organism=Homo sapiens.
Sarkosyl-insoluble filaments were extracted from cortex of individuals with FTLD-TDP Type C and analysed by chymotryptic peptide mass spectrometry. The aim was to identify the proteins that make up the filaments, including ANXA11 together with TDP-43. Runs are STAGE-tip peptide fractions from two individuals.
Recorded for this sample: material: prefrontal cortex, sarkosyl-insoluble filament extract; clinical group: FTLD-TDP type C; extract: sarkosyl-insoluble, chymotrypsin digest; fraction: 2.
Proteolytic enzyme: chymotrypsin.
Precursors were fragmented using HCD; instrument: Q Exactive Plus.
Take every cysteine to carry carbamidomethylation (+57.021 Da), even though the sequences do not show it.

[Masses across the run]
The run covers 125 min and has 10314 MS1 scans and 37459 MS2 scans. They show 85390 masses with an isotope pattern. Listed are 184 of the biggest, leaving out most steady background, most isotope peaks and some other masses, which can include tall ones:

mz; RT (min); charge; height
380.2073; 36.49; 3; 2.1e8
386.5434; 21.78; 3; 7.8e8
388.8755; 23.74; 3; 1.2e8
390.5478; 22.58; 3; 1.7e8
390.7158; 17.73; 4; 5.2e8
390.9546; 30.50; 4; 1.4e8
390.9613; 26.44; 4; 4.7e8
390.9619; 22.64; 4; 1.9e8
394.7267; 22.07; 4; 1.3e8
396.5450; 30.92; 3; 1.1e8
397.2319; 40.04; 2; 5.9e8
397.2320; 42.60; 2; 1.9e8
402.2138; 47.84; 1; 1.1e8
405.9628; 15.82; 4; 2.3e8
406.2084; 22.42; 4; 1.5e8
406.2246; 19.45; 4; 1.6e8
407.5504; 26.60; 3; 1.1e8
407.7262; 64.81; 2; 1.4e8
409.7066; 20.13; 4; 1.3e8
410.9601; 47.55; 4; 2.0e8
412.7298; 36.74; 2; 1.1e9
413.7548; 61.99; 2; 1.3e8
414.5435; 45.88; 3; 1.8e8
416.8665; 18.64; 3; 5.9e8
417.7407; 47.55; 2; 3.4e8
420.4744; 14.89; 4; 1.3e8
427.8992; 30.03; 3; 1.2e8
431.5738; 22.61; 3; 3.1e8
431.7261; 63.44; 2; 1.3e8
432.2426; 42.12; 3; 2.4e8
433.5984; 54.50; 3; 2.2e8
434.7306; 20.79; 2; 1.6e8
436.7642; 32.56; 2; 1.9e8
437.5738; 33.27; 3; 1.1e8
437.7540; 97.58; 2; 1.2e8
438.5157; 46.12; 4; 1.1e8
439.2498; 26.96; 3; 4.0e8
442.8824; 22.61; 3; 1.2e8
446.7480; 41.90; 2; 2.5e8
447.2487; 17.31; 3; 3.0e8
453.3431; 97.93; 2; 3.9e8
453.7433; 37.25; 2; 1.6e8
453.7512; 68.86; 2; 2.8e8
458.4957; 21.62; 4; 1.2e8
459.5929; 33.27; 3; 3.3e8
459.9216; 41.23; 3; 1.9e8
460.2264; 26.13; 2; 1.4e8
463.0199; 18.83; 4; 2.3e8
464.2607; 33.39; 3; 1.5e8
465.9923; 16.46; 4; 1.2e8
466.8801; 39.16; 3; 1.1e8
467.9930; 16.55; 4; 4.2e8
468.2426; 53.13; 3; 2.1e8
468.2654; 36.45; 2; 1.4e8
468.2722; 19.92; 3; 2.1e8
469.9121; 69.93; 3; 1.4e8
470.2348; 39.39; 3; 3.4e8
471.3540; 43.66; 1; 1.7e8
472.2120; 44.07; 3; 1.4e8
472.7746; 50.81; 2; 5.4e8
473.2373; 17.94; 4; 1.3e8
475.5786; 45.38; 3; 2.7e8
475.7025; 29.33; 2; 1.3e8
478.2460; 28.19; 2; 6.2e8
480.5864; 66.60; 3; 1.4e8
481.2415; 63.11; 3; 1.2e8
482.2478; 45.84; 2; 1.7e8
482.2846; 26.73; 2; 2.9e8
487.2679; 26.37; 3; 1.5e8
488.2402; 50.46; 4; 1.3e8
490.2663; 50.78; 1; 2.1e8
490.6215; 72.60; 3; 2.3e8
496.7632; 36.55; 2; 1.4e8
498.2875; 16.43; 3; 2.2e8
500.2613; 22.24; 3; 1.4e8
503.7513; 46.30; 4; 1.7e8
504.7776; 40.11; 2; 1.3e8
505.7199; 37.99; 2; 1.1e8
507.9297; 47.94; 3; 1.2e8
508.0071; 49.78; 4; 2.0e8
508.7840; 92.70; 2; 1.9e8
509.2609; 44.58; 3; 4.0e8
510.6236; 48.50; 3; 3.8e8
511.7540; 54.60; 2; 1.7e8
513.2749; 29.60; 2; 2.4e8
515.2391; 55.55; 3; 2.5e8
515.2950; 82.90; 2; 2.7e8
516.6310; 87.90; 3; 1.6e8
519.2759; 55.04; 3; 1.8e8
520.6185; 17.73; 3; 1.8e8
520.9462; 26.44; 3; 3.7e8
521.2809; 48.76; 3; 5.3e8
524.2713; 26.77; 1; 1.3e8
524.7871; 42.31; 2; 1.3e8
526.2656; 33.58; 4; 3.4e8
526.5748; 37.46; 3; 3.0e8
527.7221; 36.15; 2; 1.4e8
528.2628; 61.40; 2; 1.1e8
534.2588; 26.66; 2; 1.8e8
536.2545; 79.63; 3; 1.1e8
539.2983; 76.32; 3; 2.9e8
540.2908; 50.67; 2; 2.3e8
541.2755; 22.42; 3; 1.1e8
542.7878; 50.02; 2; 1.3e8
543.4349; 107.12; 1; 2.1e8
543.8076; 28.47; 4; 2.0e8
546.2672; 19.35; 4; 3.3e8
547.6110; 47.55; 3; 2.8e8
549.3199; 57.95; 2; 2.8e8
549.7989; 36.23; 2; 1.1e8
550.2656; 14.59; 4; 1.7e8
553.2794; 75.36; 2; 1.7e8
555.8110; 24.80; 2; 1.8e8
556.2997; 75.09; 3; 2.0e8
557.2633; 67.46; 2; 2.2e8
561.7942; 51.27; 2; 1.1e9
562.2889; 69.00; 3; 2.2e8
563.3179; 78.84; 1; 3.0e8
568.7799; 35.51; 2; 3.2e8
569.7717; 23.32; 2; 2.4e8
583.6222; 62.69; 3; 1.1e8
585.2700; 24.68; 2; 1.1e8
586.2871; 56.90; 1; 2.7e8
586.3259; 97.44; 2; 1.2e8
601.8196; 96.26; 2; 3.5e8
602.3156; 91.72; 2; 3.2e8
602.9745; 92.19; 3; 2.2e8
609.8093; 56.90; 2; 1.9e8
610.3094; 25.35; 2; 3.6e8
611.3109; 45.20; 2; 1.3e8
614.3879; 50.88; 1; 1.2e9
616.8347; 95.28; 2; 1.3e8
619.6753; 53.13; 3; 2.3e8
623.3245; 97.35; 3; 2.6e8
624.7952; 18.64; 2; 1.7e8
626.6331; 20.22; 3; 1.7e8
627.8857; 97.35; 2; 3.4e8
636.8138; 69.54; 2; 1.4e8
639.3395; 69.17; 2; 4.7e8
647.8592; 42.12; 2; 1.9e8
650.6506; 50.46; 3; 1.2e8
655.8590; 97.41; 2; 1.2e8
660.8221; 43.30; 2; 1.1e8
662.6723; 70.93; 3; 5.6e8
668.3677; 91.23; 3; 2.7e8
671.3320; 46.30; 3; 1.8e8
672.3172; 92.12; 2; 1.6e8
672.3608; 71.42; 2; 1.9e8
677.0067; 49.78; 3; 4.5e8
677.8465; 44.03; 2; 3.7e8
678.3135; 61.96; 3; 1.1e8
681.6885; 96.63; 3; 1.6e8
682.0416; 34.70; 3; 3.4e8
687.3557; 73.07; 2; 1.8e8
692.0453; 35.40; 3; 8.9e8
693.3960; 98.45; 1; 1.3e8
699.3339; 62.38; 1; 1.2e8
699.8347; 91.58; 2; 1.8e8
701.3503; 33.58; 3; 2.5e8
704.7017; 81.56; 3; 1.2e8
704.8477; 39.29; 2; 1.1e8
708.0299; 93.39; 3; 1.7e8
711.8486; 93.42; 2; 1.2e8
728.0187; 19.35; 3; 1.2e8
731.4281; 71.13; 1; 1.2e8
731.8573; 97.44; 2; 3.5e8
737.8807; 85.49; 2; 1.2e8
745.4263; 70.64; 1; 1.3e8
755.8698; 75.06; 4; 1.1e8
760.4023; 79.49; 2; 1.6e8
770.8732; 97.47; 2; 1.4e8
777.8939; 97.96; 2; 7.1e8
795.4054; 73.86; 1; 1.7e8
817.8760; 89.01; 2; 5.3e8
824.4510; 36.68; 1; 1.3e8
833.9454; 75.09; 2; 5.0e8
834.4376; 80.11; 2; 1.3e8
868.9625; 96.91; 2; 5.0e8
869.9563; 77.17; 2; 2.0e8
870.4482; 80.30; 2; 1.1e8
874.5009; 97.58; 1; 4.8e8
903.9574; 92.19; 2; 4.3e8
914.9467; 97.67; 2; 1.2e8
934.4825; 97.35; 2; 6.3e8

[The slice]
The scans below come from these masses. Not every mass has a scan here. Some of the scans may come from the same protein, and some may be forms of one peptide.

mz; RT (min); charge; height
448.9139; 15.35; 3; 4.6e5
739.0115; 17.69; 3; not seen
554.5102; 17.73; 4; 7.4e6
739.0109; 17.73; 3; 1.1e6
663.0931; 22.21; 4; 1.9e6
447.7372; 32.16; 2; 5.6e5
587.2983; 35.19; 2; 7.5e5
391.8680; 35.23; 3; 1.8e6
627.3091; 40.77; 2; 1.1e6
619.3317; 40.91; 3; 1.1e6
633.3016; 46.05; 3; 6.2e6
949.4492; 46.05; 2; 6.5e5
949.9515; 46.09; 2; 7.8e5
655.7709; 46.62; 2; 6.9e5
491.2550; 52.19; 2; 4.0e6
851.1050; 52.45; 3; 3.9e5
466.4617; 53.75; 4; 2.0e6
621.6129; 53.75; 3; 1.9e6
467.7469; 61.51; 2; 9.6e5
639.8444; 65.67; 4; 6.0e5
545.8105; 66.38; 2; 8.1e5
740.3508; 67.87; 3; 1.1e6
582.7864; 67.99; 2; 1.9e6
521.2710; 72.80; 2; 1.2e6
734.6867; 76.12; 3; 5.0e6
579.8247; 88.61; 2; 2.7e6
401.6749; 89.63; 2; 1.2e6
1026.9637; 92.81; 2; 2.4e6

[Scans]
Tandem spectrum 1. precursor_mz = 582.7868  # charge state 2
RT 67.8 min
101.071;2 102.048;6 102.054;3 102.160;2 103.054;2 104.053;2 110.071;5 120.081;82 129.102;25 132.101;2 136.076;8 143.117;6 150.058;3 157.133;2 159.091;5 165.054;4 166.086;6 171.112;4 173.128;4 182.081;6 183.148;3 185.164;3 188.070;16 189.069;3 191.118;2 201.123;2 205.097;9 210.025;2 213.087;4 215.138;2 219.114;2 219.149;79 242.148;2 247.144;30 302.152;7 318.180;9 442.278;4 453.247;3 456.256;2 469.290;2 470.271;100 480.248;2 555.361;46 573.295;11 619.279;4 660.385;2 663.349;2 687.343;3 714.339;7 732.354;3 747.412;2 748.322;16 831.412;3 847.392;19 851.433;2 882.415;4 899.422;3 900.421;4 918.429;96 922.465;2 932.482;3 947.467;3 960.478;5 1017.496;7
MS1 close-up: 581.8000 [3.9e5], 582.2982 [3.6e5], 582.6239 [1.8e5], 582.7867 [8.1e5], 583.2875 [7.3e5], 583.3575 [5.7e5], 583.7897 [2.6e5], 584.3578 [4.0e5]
Interpretation: FVAVEREEW (prob. 99%)
Annotated peaks: 918.429 = y7 | 120.081 = immonium F | 219.149 = a2 | 247.144 = b2 | 847.392 = y6 | 748.322 = y5 | 318.180 = b3 | 205.097 = y1 | 1017.496 = y8 | 143.117 = int. VA-CO | 159.091 = immonium W | 960.478 = b8 | 619.279 = y4 | 171.112 = int. VA | 900.421 = y7-H2O | 102.054 = immonium E | 932.482 = a8 | 456.256 = int. AVER

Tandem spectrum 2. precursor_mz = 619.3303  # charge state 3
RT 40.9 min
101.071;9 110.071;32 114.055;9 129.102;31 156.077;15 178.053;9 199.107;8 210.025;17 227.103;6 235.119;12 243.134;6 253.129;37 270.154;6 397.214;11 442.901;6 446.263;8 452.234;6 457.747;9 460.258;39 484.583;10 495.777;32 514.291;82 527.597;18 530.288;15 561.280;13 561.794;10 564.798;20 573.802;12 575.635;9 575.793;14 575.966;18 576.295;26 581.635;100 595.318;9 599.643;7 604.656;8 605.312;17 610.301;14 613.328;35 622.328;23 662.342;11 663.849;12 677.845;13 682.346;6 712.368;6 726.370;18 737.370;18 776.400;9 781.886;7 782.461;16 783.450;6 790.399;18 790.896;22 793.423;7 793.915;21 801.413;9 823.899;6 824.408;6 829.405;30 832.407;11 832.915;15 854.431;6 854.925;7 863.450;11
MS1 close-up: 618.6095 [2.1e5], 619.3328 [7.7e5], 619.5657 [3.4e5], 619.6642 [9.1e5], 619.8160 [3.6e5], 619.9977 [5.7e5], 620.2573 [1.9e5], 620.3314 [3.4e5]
Interpretation: (+42.01)-ARLTESEARRQQQQL (prob. 90%)
Annotated peaks: 514.291 = y8++ | 253.129 = b2-NH3 | 613.328 = b5 | 829.405 = b7 | 622.328 = y10++ | 790.896 = b13-NH3++ 13C | 793.915 = y13++ | 726.370 = b12-NH3++ | 790.399 = b13-NH3++ | 737.370 = y12++ | 677.845 = y11-H2O++ | 662.342 = b11-NH3++ | 863.450 = y14-NH3++ | 101.071 = immonium Q | 801.413 = a7 | 114.055 = b1 | 595.318 = b5-H2O | 270.154 = b2 | 682.346 = b6-H2O | 854.431 = b14-NH3++ | 243.134 = y2-NH3

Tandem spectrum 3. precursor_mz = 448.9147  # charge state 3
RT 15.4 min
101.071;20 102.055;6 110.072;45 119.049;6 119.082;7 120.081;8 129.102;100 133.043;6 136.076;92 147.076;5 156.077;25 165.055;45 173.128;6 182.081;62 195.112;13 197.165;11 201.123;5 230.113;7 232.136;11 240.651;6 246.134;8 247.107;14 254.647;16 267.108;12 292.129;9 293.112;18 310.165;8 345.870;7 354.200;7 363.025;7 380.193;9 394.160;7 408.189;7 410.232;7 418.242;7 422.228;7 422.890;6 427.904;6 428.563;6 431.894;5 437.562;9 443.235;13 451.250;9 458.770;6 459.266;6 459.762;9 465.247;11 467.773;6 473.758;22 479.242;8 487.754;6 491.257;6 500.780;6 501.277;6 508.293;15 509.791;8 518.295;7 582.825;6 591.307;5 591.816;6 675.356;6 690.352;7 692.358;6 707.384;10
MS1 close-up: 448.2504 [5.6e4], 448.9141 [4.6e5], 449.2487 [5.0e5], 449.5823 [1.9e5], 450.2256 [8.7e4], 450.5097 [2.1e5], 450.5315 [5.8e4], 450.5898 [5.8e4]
Interpretation: KIEHQAKVTQY (prob. 99%)
Annotated peaks: 136.076 = immonium Y | 182.081 = y1 | 110.072 = immonium H | 101.071 = immonium Q | 293.112 = y2-NH3 | 254.647 = b4++ | 508.293 = b4 | 443.235 = p-NH3+++ | 267.108 = int. EH | 707.384 = b6 | 380.193 = int. IEH | 292.129 = y2-H2O | 310.165 = b5-NH3++ | 509.791 = b9-NH3++ | 479.242 = y8-NH3++ | 246.134 = b4-NH3++ | 418.242 = b7++ | 394.160 = y3-NH3 | 230.113 = int. TQ | 690.352 = b6-NH3 | 354.200 = b6++ | 518.295 = b9++ | 692.358 = y6-NH3 | 491.257 = b4-NH3 | 173.128 = int. VT-CO | 467.773 = b8++ | 102.055 = immonium E | 458.770 = b8-H2O++ | 487.754 = y8++ | 459.266 = b8-NH3++ | 201.123 = int. VT

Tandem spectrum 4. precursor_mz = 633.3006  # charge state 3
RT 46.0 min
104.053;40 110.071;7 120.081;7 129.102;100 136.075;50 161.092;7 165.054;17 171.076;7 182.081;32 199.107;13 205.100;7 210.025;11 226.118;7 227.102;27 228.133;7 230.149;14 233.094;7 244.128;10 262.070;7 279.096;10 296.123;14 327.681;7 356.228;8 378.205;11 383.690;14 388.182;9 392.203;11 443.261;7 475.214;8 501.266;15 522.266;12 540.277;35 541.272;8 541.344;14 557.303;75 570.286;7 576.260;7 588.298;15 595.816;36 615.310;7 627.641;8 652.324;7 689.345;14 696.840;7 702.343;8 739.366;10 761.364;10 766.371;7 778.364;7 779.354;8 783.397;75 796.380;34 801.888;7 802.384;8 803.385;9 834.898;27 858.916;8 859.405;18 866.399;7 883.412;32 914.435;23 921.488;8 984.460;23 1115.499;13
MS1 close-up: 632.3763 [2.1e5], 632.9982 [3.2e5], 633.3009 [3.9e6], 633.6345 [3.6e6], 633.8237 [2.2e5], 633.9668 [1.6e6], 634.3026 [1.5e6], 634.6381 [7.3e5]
Interpretation: KNLSNPEMTSGSDKINY (prob. 99%)
Annotated peaks: 557.303 = b5 | 783.397 = b7 | 136.075 = immonium Y | 104.053 = immonium M | 540.277 = b5-NH3 | 796.380 = y7 | 883.412 = y8 | 182.081 = y1 | 227.102 = int. PE | 984.460 = y9 | 914.435 = b8 | 296.123 = y2 | 383.690 = b7-NH3++ | 1115.499 = y10 | 199.107 = int. PE-CO | 392.203 = b7++ | 739.366 = y6 | 279.096 = y2-NH3 | 244.128 = int. DK | 388.182 = int. GSDK | 356.228 = b3 | 779.354 = y7-NH3 | 802.384 = b15++ 13C | 858.916 = b16++ | 233.094 = int. MT | 228.133 = int. NL | 652.324 = y5 | 226.118 = b2-NH3 | 443.261 = b4 | 205.100 = int. MT-CO | 801.888 = b15++ | 766.371 = b7-NH3 | 327.681 = b6++ | 778.364 = y7-H2O

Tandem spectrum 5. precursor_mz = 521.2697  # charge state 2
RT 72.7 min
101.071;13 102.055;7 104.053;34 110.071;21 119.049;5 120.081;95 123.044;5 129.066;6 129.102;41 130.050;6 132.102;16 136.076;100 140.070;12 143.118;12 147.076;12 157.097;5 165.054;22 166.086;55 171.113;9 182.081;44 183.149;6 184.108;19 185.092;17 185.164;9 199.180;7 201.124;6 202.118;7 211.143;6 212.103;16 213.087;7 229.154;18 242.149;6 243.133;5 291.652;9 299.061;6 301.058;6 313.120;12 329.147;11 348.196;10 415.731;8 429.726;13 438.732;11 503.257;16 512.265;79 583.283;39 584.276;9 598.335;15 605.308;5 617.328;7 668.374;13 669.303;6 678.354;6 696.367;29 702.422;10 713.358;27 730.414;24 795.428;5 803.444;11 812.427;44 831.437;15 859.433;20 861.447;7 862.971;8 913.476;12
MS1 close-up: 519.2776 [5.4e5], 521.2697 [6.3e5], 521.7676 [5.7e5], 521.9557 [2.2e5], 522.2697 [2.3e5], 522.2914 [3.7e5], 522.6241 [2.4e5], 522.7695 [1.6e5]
Interpretation: QTVDRLYF (prob. 99%)
Annotated peaks: 136.076 = immonium Y | 120.081 = immonium F | 512.265 = p-H2O++ | 166.086 = y1 | 812.427 = y6 | 583.283 = b5-NH3 | 696.367 = b6-NH3 | 713.358 = y5 | 859.433 = b7-NH3 | 212.103 = b2-H2O | 598.335 = y4 | 429.726 = b7-H2O++ | 101.071 = a1 | 913.476 = y7 | 438.732 = b7++ | 329.147 = y2 | 348.196 = b6-H2O++ | 291.652 = b5-H2O++ | 202.118 = a2 | 213.087 = b2-NH3 | 201.124 = int. TV

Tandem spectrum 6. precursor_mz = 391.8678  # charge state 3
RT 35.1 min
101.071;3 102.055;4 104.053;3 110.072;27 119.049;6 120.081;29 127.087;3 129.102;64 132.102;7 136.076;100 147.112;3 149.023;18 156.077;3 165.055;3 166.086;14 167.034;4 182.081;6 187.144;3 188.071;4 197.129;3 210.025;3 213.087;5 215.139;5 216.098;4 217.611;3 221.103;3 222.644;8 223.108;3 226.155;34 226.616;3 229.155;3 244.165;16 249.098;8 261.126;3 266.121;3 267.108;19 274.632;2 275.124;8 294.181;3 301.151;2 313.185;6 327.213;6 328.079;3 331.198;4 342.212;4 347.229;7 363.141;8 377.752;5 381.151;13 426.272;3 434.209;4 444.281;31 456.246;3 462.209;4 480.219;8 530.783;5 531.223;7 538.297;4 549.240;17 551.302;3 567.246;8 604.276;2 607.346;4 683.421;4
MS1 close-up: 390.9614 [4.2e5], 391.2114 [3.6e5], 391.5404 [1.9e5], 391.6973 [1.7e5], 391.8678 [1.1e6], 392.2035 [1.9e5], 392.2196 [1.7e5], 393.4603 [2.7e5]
Interpretation: EHNVSYPKSL (prob. 99%)
Annotated peaks: 136.076 = immonium Y | 226.155 = int. PK | 444.281 = y4 | 110.072 = immonium H | 267.108 = b2 | 549.240 = b5-H2O | 381.151 = b3 | 249.098 = b2-H2O | 222.644 = y4++ | 567.246 = b5 | 363.141 = b3-H2O | 480.219 = b4 | 275.124 = b5-H2O++ | 347.229 = y3 | 132.102 = y1 | 313.185 = int. PKS | 462.209 = b4-H2O | 102.055 = a1 | 607.346 = y5 | 426.272 = y4-H2O | 301.151 = int. NVS

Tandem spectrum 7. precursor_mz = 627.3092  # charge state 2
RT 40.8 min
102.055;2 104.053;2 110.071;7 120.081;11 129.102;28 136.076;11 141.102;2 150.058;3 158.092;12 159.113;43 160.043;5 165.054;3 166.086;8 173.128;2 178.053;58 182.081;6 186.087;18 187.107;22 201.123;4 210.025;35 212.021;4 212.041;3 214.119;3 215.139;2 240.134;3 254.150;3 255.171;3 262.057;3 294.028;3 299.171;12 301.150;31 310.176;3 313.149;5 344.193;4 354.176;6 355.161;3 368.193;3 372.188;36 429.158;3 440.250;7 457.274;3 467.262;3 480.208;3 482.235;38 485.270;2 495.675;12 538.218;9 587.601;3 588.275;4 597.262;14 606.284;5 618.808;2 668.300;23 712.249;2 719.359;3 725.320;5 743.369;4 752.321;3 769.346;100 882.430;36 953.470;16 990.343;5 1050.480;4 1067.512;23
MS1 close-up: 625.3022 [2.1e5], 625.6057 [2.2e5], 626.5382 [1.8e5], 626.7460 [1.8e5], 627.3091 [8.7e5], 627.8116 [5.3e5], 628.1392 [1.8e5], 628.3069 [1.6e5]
Interpretation: SVNAITADGSRY (prob. 99%)
Annotated peaks: 769.346 = y7 | 159.113 = a2 | 482.235 = y4 | 882.430 = y8 | 372.188 = b4 | 301.150 = b3 | 668.300 = y6 | 1067.512 = y10 | 187.107 = b2 | 186.087 = int. NA | 953.470 = y9 | 597.262 = y5 | 158.092 = int. NA-CO | 299.171 = int. NAI | 136.076 = immonium Y | 182.081 = y1 | 354.176 = b4-H2O | 344.193 = a4 | 1050.480 = y10-NH3 | 457.274 = a5 | 214.119 = int. VN | 355.161 = b4-NH3 | 752.321 = y7-NH3 | 467.262 = b5-H2O | 485.270 = b5 | 215.139 = int. IT

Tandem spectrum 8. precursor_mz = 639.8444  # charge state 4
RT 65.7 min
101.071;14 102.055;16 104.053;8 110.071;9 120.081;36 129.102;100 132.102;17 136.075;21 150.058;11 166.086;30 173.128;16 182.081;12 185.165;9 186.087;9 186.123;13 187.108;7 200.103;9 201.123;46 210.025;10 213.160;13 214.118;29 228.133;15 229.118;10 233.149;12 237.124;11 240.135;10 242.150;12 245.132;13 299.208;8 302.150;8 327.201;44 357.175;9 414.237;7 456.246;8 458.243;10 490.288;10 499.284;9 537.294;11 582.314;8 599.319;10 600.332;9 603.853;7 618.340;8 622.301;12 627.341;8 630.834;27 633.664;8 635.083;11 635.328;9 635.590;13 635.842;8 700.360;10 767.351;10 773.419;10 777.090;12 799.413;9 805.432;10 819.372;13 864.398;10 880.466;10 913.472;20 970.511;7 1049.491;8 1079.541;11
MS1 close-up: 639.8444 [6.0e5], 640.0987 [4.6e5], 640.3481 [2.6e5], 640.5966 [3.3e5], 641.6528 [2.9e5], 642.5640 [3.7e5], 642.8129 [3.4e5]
Interpretation: DIKIAKGGADRQQLDSELQKETL (prob. 90%)
Annotated peaks: 201.123 = a2 | 913.472 = b17++ | 132.102 = y1 | 102.055 = immonium E | 101.071 = immonium Q | 635.590 = p-NH3++++ | 233.149 = y2 | 537.294 = b15+++ | 229.118 = b2 | 805.432 = b15++ | 490.288 = y4 | 600.332 = y5-H2O | 627.341 = b12++ | 635.842 = p-NH3++++ 13C | 618.340 = y5

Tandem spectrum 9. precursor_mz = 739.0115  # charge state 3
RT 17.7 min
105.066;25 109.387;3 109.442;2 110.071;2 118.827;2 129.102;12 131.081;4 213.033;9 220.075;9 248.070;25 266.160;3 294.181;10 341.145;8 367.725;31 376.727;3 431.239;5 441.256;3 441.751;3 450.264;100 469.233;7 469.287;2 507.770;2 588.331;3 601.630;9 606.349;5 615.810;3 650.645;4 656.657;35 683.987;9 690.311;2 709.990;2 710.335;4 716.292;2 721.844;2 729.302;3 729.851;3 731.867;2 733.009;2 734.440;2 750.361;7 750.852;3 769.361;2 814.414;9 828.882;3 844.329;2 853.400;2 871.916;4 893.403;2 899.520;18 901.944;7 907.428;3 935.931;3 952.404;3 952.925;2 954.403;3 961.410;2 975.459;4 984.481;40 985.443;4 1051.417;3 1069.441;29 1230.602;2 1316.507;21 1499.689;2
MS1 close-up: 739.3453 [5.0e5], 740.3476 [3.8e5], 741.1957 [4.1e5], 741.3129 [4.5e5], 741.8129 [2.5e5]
Interpretation: SCPGADKGPDTDDPRSKHKF (prob. 99%)
Annotated peaks: 450.264 = y7++ | 984.481 = y18++ | 656.657 = y18+++ | 1069.441 = b11-NH3 | 248.070 = b2 | 1316.507 = b13 | 899.520 = y7 | 294.181 = y2 | 814.414 = y14++ | 220.075 = a2 | 341.145 = int. PGAD | 750.361 = y13++ | 431.239 = y3 | 871.916 = y15++ | 975.459 = y18-H2O++ | 615.810 = y10++ | 907.428 = y16++ | 266.160 = int. KH | 441.256 = y7-H2O++ | 952.404 = b18-H2O++ | 441.751 = y7-NH3++ | 469.287 = int. PRSK | 734.440 = int. PRSKHK | 110.071 = immonium H | 721.844 = y12++ | 1499.689 = y13 | 952.925 = b18-NH3++ | 733.009 = p-H2O+++ | 507.770 = y8++ | 716.292 = b7 | 961.410 = b18++ | 1230.602 = y10

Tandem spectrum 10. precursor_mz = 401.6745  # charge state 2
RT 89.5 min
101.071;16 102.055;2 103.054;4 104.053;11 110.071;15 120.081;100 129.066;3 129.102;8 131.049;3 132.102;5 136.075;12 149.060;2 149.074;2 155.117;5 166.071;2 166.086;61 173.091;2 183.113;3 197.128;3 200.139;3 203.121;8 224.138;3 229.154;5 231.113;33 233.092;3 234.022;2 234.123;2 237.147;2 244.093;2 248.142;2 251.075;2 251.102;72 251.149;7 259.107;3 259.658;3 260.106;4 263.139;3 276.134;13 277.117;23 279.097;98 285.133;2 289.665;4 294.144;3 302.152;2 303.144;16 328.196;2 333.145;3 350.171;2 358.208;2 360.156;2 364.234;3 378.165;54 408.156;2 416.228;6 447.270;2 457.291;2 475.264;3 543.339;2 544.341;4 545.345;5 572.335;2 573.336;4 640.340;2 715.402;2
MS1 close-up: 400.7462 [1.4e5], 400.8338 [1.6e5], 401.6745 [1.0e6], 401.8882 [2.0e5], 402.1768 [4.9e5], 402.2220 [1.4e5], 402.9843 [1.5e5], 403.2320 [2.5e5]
Interpretation: YSAMSPF (prob. 30%); else something unlisted (prob. 70%)
Annotated peaks: 120.081 = immonium F | 251.102 = b2 | 166.086 = y1 | 136.075 = immonium Y | 104.053 = immonium M | 294.144 = a3 | 263.139 = y2 | 233.092 = b2-H2O | 350.171 = y3

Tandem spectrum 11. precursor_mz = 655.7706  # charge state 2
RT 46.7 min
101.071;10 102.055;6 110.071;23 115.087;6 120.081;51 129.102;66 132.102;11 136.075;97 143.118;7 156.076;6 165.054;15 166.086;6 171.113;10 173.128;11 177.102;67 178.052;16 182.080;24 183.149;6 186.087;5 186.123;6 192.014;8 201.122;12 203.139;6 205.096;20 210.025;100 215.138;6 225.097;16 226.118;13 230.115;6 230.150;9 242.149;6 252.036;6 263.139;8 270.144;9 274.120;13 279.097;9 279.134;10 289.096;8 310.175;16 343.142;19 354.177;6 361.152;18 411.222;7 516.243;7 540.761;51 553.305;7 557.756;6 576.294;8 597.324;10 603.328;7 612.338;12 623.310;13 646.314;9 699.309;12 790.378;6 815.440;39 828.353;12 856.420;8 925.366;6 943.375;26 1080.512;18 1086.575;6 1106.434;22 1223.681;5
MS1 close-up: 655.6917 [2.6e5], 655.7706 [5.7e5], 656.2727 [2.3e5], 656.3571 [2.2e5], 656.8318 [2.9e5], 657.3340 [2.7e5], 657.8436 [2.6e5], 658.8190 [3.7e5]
Interpretation: GFYDECQTKY (prob. 99%)
Annotated peaks: 136.075 = immonium Y | 177.102 = a2 | 120.081 = immonium F | 943.375 = y7 | 182.080 = y1 | 1106.434 = y8 | 205.096 = b2 | 310.175 = y2 | 828.353 = y6 | 699.309 = y5 | 101.071 = immonium Q | 411.222 = y3 | 925.366 = y7-H2O | 102.055 = immonium E

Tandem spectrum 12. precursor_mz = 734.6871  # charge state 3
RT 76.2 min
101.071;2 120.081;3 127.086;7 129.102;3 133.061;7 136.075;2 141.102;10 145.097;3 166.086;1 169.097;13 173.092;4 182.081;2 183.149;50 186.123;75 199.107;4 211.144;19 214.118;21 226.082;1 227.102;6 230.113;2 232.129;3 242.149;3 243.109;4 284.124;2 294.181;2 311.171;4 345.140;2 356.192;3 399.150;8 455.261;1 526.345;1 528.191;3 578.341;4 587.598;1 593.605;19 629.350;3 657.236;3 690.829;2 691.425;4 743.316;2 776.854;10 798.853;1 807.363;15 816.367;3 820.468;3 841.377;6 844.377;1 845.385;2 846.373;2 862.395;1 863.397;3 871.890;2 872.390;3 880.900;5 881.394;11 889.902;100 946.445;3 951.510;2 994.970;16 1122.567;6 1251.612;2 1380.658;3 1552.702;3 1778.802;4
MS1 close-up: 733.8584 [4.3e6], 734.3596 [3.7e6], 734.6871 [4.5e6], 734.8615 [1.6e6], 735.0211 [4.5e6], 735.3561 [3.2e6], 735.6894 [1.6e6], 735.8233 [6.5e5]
Interpretation: NVPIPEGDEEGNMELRQKF (prob. 99%)
Annotated peaks: 889.902 = y15++ | 186.123 = a2 | 183.149 = int. PI-CO | 214.118 = b2 | 211.144 = int. PI | 994.970 = y17++ | 881.394 = y15-NH3++ | 776.854 = y13++ | 399.150 = int. PEGD | 227.102 = int. PE | 841.377 = y14++ | 1122.567 = y9 | 880.900 = y15-H2O++ | 199.107 = int. PE-CO | 691.425 = y5 | 1778.802 = y15 | 311.171 = b3 | 578.341 = y4 | 946.445 = y16++ | 1380.658 = y11 | 657.236 = int. PEGDEE | 820.468 = y6 | 528.191 = int. PEGDE | 120.081 = immonium F | 1552.702 = y13 | 1251.612 = y10 | 294.181 = y2 | 690.829 = y11++ | 284.124 = int. PEG | 951.510 = y7 | 101.071 = immonium Q | 166.086 = y1 | 526.345 = int. LRQK

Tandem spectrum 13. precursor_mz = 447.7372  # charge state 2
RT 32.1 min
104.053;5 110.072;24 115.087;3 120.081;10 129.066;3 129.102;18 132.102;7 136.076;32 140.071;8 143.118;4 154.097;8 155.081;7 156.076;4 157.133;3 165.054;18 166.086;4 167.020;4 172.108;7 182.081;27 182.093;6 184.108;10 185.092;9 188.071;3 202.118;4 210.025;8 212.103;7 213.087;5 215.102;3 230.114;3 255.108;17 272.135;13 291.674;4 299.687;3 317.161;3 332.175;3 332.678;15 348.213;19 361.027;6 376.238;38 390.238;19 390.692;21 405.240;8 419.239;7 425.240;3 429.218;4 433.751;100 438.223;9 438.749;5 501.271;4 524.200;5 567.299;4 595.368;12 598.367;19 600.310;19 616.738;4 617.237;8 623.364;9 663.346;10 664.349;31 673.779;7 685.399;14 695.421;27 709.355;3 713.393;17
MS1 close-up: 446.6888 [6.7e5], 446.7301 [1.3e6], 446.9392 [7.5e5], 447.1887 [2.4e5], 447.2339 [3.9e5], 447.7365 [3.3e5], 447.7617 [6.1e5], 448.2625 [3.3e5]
Interpretation: unknown

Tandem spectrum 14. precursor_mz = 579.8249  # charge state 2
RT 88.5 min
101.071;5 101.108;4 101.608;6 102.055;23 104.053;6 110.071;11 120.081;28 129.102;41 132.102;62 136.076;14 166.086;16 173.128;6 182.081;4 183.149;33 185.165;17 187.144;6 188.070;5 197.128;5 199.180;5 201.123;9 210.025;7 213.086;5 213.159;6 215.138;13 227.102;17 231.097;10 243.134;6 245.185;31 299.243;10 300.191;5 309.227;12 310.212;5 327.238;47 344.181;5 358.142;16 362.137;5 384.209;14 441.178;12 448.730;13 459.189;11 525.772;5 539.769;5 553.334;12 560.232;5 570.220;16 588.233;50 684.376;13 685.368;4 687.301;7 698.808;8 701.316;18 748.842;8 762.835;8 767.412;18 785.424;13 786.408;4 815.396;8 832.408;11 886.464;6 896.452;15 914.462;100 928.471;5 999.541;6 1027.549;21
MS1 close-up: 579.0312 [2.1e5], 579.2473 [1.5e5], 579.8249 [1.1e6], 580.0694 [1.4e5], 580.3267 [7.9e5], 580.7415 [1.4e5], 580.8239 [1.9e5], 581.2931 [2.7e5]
Interpretation: KVVPEMTEIL (prob. 99%)
Annotated peaks: 914.462 = b8 | 132.102 = y1 | 588.233 = int. PEMTE | 327.238 = b3 | 245.185 = y2 | 102.055 = immonium E | 1027.549 = b9 | 767.412 = b7-H2O | 701.316 = int. PEMTEI | 227.102 = int. PE | 358.142 = int. PEM | 896.452 = b8-H2O | 384.209 = b7-H2O++ | 785.424 = b7 | 684.376 = b6 | 215.138 = int. EI-CO | 448.730 = b8-H2O++ | 309.227 = b3-H2O | 553.334 = b5 | 459.189 = int. PEMT | 832.408 = y7 | 299.243 = a3 | 231.097 = int. TE | 104.053 = immonium M | 243.134 = int. EI | 886.464 = a8 | 213.086 = int. TE-H2O | 197.128 = int. VP | 362.137 = int. EMT | 344.181 = int. TEI | 310.212 = b3-NH3 | 101.108 = a1

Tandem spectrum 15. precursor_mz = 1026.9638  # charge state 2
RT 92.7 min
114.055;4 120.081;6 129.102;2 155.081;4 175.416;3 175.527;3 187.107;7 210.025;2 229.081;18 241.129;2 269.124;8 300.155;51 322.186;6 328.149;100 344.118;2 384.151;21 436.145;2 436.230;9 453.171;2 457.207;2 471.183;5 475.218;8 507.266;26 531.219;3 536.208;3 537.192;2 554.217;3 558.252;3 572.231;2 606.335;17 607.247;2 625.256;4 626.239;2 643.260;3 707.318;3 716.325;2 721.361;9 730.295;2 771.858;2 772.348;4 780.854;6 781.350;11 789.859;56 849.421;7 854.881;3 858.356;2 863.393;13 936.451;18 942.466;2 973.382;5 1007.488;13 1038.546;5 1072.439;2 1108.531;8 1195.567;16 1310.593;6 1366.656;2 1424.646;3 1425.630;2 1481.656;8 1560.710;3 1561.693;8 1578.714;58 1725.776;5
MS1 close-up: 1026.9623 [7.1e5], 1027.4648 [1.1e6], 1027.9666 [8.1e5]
Interpretation: (+42.01)-ADVFPGNDSTASQDVANRF (prob. 99%)
Annotated peaks: 328.149 = b3 | 1578.714 = y15 | 789.859 = y15++ | 300.155 = a3 | 507.266 = y4 | 384.151 = int. PGND | 936.451 = y8 | 229.081 = b2 | 606.335 = y5 | 1195.567 = y11 | 1007.488 = y9 | 863.393 = y16++ | 781.350 = y15-NH3++ | 436.230 = y3 | 721.361 = y6 | 1108.531 = y10 | 1561.693 = y15-NH3 | 1481.656 = y14 | 269.124 = int. PGN | 475.218 = b4 | 849.421 = y7 | 1310.593 = y12 | 780.854 = y15-H2O++ | 322.186 = y2 | 120.081 = immonium F | 471.183 = int. PGNDS | 1725.776 = y16 | 155.081 = int. PG | 114.055 = b1 | 1424.646 = y13 | 1560.710 = y15-H2O | 854.881 = y16-NH3++ | 858.356 = b8 | 572.231 = int. PGNDST | 457.207 = b4-H2O

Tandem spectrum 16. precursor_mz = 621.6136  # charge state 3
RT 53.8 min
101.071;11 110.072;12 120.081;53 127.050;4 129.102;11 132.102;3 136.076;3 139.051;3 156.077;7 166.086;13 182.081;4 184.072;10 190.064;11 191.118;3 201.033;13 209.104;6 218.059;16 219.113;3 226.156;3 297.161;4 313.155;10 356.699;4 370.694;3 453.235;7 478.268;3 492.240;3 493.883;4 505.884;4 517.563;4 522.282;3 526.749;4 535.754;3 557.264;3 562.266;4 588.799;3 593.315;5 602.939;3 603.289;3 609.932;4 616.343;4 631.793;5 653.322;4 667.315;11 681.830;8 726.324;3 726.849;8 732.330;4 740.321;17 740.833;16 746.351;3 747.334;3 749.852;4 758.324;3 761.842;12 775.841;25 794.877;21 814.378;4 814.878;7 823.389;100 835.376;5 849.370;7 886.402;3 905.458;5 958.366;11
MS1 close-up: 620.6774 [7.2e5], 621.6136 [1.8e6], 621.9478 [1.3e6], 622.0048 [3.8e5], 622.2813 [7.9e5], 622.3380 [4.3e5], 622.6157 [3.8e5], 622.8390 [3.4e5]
Interpretation: GCGPEGERDVREHAFF (prob. 99%)
Annotated peaks: 823.389 = y14++ | 120.081 = immonium F | 775.841 = b14++ | 794.877 = y13++ | 740.321 = b13++ | 218.059 = b2 | 166.086 = y1 | 110.072 = immonium H | 958.366 = b9 | 190.064 = a2 | 313.155 = y2 | 681.830 = y11++ | 849.370 = b15++ | 814.878 = y14-NH3++ | 453.235 = y7++ | 209.104 = int. HA | 905.458 = y7 | 814.378 = y14-H2O++ | 653.322 = y10++ | 588.799 = y9++ | 191.118 = int. AF-CO | 746.351 = y12++ | 219.113 = int. AF

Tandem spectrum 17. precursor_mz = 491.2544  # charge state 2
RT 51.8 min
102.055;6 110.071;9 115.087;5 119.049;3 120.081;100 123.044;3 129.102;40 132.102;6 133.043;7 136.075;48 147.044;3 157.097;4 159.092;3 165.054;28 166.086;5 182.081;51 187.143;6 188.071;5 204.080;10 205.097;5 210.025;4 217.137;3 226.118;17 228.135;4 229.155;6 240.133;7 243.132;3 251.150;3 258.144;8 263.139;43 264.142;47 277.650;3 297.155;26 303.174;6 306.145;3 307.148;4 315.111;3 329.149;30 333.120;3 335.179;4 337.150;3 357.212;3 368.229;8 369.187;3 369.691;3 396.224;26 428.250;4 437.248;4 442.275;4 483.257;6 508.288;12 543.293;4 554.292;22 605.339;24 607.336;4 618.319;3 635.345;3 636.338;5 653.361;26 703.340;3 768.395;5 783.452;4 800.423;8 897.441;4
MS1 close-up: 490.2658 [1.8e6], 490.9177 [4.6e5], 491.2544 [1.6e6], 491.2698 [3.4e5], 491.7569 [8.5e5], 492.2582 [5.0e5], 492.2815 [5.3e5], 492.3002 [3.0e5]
Interpretation: KEPQAVFY (prob. 99%)
Annotated peaks: 120.081 = immonium F | 182.081 = y1 | 136.075 = immonium Y | 329.149 = y2 | 396.224 = int. PQAV | 297.155 = int. PQA | 653.361 = b6 | 554.292 = b5 | 226.118 = int. PQ | 258.144 = b2 | 800.423 = b7 | 240.133 = b2-H2O | 483.257 = b4 | 102.055 = immonium E | 636.338 = b6-NH3 | 543.293 = int. PQAVF | 277.650 = b5++ | 635.345 = b6-H2O

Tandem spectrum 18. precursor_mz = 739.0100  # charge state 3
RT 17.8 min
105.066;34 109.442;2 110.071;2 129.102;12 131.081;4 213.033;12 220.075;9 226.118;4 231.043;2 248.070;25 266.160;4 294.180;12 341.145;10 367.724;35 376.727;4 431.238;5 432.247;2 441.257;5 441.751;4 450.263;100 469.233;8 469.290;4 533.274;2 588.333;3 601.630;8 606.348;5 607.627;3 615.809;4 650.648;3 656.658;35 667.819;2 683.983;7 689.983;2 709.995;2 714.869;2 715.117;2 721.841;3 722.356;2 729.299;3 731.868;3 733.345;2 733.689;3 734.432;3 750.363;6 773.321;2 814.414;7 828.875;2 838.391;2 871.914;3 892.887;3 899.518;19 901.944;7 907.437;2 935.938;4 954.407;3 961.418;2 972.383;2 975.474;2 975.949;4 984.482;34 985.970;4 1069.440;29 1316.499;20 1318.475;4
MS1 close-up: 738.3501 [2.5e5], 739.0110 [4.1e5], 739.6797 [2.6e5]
The same precursor as scan 9 and at about the same time. Recurring here: that scan's y10++, y12++, y13++, y14++, y15++, y16++, y18++ and y18+++.
Interpretation: SCPGADKGPDTDDPRSKHKF (prob. 99%)
Annotated peaks: 450.263 = y7++ | 656.658 = y18+++ | 984.482 = y18++ | 1069.440 = b11-NH3 | 248.070 = b2 | 1316.499 = b13 | 899.518 = y7 | 294.180 = y2 | 341.145 = int. PGAD | 220.075 = a2 | 814.414 = y14++ | 750.363 = y13++ | 606.348 = int. PRSKH | 441.257 = y7-H2O++ | 431.238 = y3 | 935.938 = y17++ | 615.809 = y10++ | 266.160 = int. KH | 441.751 = y7-NH3++ | 975.949 = y18-NH3++ | 226.118 = int. PGA | 721.841 = y12++ | 892.887 = b17++ | 871.914 = y15++ | 110.071 = immonium H | 975.474 = y18-H2O++ | 773.321 = b8 | 709.995 = y19+++ | 733.345 = p-NH3+++ | 961.418 = b18++ | 907.437 = y16++

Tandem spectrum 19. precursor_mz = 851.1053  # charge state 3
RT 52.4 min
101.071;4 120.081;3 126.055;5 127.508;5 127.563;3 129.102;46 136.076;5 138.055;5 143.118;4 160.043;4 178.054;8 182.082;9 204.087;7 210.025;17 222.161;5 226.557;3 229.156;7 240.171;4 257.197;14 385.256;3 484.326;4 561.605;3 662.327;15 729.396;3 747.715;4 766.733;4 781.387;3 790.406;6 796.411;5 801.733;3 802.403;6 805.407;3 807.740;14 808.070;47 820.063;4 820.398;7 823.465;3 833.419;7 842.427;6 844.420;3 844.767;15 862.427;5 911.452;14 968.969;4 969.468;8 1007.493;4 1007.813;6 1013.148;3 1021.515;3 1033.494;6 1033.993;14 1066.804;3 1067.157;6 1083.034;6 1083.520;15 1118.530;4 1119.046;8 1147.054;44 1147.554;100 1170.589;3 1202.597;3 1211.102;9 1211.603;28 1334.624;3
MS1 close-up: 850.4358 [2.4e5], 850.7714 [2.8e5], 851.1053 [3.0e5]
Interpretation: KKGAVEDVISRNEIQGRSAEEAY as its M+2 isotope (prob. 90%)
Annotated peaks: 1147.554 = y21++ 13C | 808.070 = y22+++ 13C | 129.102 = b2++ | 1147.054 = y21++ | 1211.603 = y22++ 13C | 844.767 = p-NH3+++ | 257.197 = b2 | 1033.993 = y18++ 13C | 911.452 = y16++ | 807.740 = y22+++ | 182.082 = y1 | 1211.102 = y22++ | 969.468 = y17++ 13C | 1033.494 = y18++ | 1083.034 = y19++ | 136.076 = immonium Y | 484.326 = b5 | 968.969 = y17++ | 240.171 = b2-NH3 | 101.071 = immonium Q | 385.256 = b4 | 1202.597 = y22-NH3++

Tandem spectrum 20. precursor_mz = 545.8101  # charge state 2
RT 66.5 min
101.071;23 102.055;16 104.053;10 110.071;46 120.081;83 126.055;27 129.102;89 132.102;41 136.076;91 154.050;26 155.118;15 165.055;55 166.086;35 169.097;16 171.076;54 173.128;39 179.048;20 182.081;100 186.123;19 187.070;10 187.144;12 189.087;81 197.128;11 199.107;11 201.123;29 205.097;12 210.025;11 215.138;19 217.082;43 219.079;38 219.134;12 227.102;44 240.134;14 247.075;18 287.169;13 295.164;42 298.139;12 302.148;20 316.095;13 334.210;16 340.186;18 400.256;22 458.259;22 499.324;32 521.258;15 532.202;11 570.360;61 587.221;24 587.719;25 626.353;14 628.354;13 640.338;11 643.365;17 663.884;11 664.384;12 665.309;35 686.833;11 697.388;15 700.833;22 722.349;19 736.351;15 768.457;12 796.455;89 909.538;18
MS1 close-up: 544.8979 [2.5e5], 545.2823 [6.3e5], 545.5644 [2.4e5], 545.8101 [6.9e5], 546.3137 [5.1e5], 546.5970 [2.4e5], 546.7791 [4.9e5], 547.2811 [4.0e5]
Interpretation: TGKIVAPELY (prob. 99%)
Annotated peaks: 182.081 = y1 | 136.076 = immonium Y | 796.455 = b8 | 570.360 = b6 | 295.164 = y2 | 499.324 = b5 | 458.259 = y8-NH3++ | 400.256 = b4 | 909.538 = b9 | 340.186 = int. PEL | 334.210 = b7++ | 102.055 = immonium E | 521.258 = y4 | 287.169 = b3 | 298.139 = int. APE | 768.457 = a8

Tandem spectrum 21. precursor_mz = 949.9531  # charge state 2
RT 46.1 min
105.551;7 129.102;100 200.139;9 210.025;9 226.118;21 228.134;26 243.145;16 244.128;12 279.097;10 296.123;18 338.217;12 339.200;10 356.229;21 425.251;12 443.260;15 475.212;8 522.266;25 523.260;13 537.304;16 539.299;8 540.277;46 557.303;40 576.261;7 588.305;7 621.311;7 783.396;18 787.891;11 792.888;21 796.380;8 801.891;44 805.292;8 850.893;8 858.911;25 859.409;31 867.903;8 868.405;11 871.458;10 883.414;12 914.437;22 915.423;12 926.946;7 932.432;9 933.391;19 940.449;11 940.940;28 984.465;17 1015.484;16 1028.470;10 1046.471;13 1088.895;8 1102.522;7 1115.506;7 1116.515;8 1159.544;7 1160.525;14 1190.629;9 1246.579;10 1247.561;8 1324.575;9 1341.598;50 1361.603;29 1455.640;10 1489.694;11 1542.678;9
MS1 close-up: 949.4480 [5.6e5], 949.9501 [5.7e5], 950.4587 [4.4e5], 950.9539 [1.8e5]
Interpretation: KNLSNPEMTSGSDKINY as its M+1 isotope (prob. 99%)
Annotated peaks: 1341.598 = y12 | 540.277 = b5-NH3 | 801.891 = b15++ | 557.303 = b5 | 859.409 = b16++ 13C | 1361.603 = b13 | 940.940 = p-NH3++ | 228.134 = int. NL | 858.911 = b16++ | 914.437 = b8 | 226.118 = b2-NH3 | 356.229 = b3 | 792.888 = b15-H2O++ | 296.123 = y2 | 783.396 = b7 | 984.465 = y9 | 243.145 = b2 | 537.304 = y4 | 1015.484 = b9 | 443.260 = b4 | 425.251 = b4-H2O | 883.414 = y8 | 244.128 = int. DK | 338.217 = b3-H2O | 1489.694 = b14 | 940.449 = p-H2O++ | 339.200 = b3-NH3 | 1246.579 = b12 | 1455.640 = y13 | 279.097 = y2-NH3 | 1324.575 = y12-NH3 | 200.139 = int. NL-CO | 1542.678 = y14 | 1116.515 = y10 13C | 796.380 = y7 | 539.299 = b5-H2O | 1102.522 = b10 | 1115.506 = y10 | 1159.544 = b11

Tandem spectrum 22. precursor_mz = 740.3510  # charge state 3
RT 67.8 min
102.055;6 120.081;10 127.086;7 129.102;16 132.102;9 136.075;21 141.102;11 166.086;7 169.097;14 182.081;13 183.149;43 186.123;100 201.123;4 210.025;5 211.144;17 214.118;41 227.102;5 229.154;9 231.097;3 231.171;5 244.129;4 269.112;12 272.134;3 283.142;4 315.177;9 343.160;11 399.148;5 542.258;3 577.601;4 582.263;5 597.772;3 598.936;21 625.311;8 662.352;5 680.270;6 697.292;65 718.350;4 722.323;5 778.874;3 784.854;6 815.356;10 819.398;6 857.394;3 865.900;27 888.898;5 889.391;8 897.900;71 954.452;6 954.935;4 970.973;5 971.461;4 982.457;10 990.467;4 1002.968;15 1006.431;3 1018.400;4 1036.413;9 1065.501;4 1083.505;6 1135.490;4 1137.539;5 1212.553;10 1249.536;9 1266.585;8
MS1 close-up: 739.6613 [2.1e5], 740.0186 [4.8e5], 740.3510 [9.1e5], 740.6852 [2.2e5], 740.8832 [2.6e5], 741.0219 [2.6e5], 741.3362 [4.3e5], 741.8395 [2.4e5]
Interpretation: NVPIPEGDEEGNM(+15.99)ELRQKF as its M+1 isotope (prob. 90%)
Annotated peaks: 186.123 = a2 | 897.900 = y15++ | 214.118 = b2 | 865.900 = y15-CH4SO++ | 1002.968 = y17++ | 120.081 = immonium F | 889.391 = y15-NH3++ | 166.086 = y1 | 784.854 = y13++ | 102.055 = immonium E | 970.973 = y17-CH4SO++ | 399.148 = int. PEGD | 888.898 = y15-H2O++

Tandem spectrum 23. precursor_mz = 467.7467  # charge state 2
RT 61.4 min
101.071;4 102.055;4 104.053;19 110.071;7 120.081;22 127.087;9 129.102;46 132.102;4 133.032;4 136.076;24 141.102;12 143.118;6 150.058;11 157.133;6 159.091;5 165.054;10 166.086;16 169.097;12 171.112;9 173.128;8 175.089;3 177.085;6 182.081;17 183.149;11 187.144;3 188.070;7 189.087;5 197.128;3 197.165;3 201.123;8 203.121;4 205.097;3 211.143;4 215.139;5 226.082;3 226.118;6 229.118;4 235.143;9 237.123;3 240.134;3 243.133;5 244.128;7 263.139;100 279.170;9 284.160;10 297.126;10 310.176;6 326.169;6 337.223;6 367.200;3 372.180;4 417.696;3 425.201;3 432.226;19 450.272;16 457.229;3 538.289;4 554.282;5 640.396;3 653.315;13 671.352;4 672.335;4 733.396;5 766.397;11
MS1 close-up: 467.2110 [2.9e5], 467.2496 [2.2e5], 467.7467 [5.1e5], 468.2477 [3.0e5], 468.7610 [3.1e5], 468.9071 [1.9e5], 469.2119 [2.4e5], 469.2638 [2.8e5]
Interpretation: APLDLDKY (prob. 99%)
Annotated peaks: 136.076 = immonium Y | 432.226 = y7++ | 182.081 = y1 | 653.315 = y5 | 141.102 = a2 | 169.097 = b2 | 766.397 = y6 | 310.176 = y2 | 326.169 = int. PLD | 554.282 = int. PLDLD | 538.289 = y4 | 457.229 = int. LDLD | 425.201 = y3

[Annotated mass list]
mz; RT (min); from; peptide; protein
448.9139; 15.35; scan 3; KIEHQAKVTQY; RASGRF1
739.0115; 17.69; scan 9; SCPGADKGPDTDDPRSKHKF; PRKCA
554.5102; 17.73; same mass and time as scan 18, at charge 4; SCPGADKGPDTDDPRSKHKF; PRKCA
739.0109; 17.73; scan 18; SCPGADKGPDTDDPRSKHKF; PRKCA
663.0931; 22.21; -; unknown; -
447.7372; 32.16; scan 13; unknown; -
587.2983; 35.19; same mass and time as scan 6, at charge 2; EHNVSYPKSL; PRKCA
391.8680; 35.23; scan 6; EHNVSYPKSL; PRKCA
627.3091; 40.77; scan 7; SVNAITADGSRY; DHRS7B
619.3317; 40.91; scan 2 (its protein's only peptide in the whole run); (+42.01)-ARLTESEARRQQQQL; CELF5 (rests on one peptide)
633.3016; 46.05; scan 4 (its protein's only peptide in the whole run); KNLSNPEMTSGSDKINY; NKRF (rests on one peptide)
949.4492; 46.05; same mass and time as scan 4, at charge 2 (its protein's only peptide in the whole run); KNLSNPEMTSGSDKINY; NKRF (rests on one peptide)
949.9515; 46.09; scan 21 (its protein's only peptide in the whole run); KNLSNPEMTSGSDKINY as its M+1 isotope; NKRF (rests on one peptide)
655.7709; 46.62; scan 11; GFYDECQTKY; PPP6C
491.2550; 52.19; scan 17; KEPQAVFY; PRKCA
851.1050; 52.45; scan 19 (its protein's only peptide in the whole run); KKGAVEDVISRNEIQGRSAEEAY as its M+2 isotope; NKRF (rests on one peptide)
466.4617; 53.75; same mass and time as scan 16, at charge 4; GCGPEGERDVREHAFF; PRKCA
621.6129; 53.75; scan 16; GCGPEGERDVREHAFF; PRKCA
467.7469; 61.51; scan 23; APLDLDKY; PPP6C
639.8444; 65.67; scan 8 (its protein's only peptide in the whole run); DIKIAKGGADRQQLDSELQKETL; CACNA1E (rests on one peptide)
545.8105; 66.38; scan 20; TGKIVAPELY; ETFA
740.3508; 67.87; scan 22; NVPIPEGDEEGNM(+15.99)ELRQKF as its M+1 isotope; PRKCA
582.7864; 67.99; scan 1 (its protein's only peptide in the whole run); FVAVEREEW; EIF4A3 (rests on one peptide)
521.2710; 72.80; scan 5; QTVDRLYF; PRKCA
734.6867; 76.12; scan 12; NVPIPEGDEEGNMELRQKF; PRKCA
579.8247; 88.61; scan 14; KVVPEMTEIL; ETFA
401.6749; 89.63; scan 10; YSAMSPF (only a guess); RASGRF1, if the peptide is right
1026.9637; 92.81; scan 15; (+42.01)-ADVFPGNDSTASQDVANRF; PRKCA

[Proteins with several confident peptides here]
- Scans 4, 19 and 21: 2 peptides of NF-kappa-B-repressing factor (NKRF, O15226). These scans cover residues 183-199 and 523-545 of its 690 residues.
- Scans 5, 6, 9, 12, 15, 16, 17, 18 and 22: 7 peptides of Protein kinase C alpha type (PRKCA, P17252). These scans cover residues 2-20, 85-104, 287-305, 408-415, 436-443, 552-561 and 582-597 of its 672 residues.
- Scans 11 and 23: 2 peptides of Serine/threonine-protein phosphatase 6 catalytic subunit (PPP6C, O00743). These scans cover residues 2-9 and 124-133 of its 305 residues.
- Scans 14 and 20: 2 peptides of Electron transfer flavoprotein subunit alpha, mitochondrial (ETFA, P13804). These scans cover residues 266-275 and 321-330 of its 333 residues.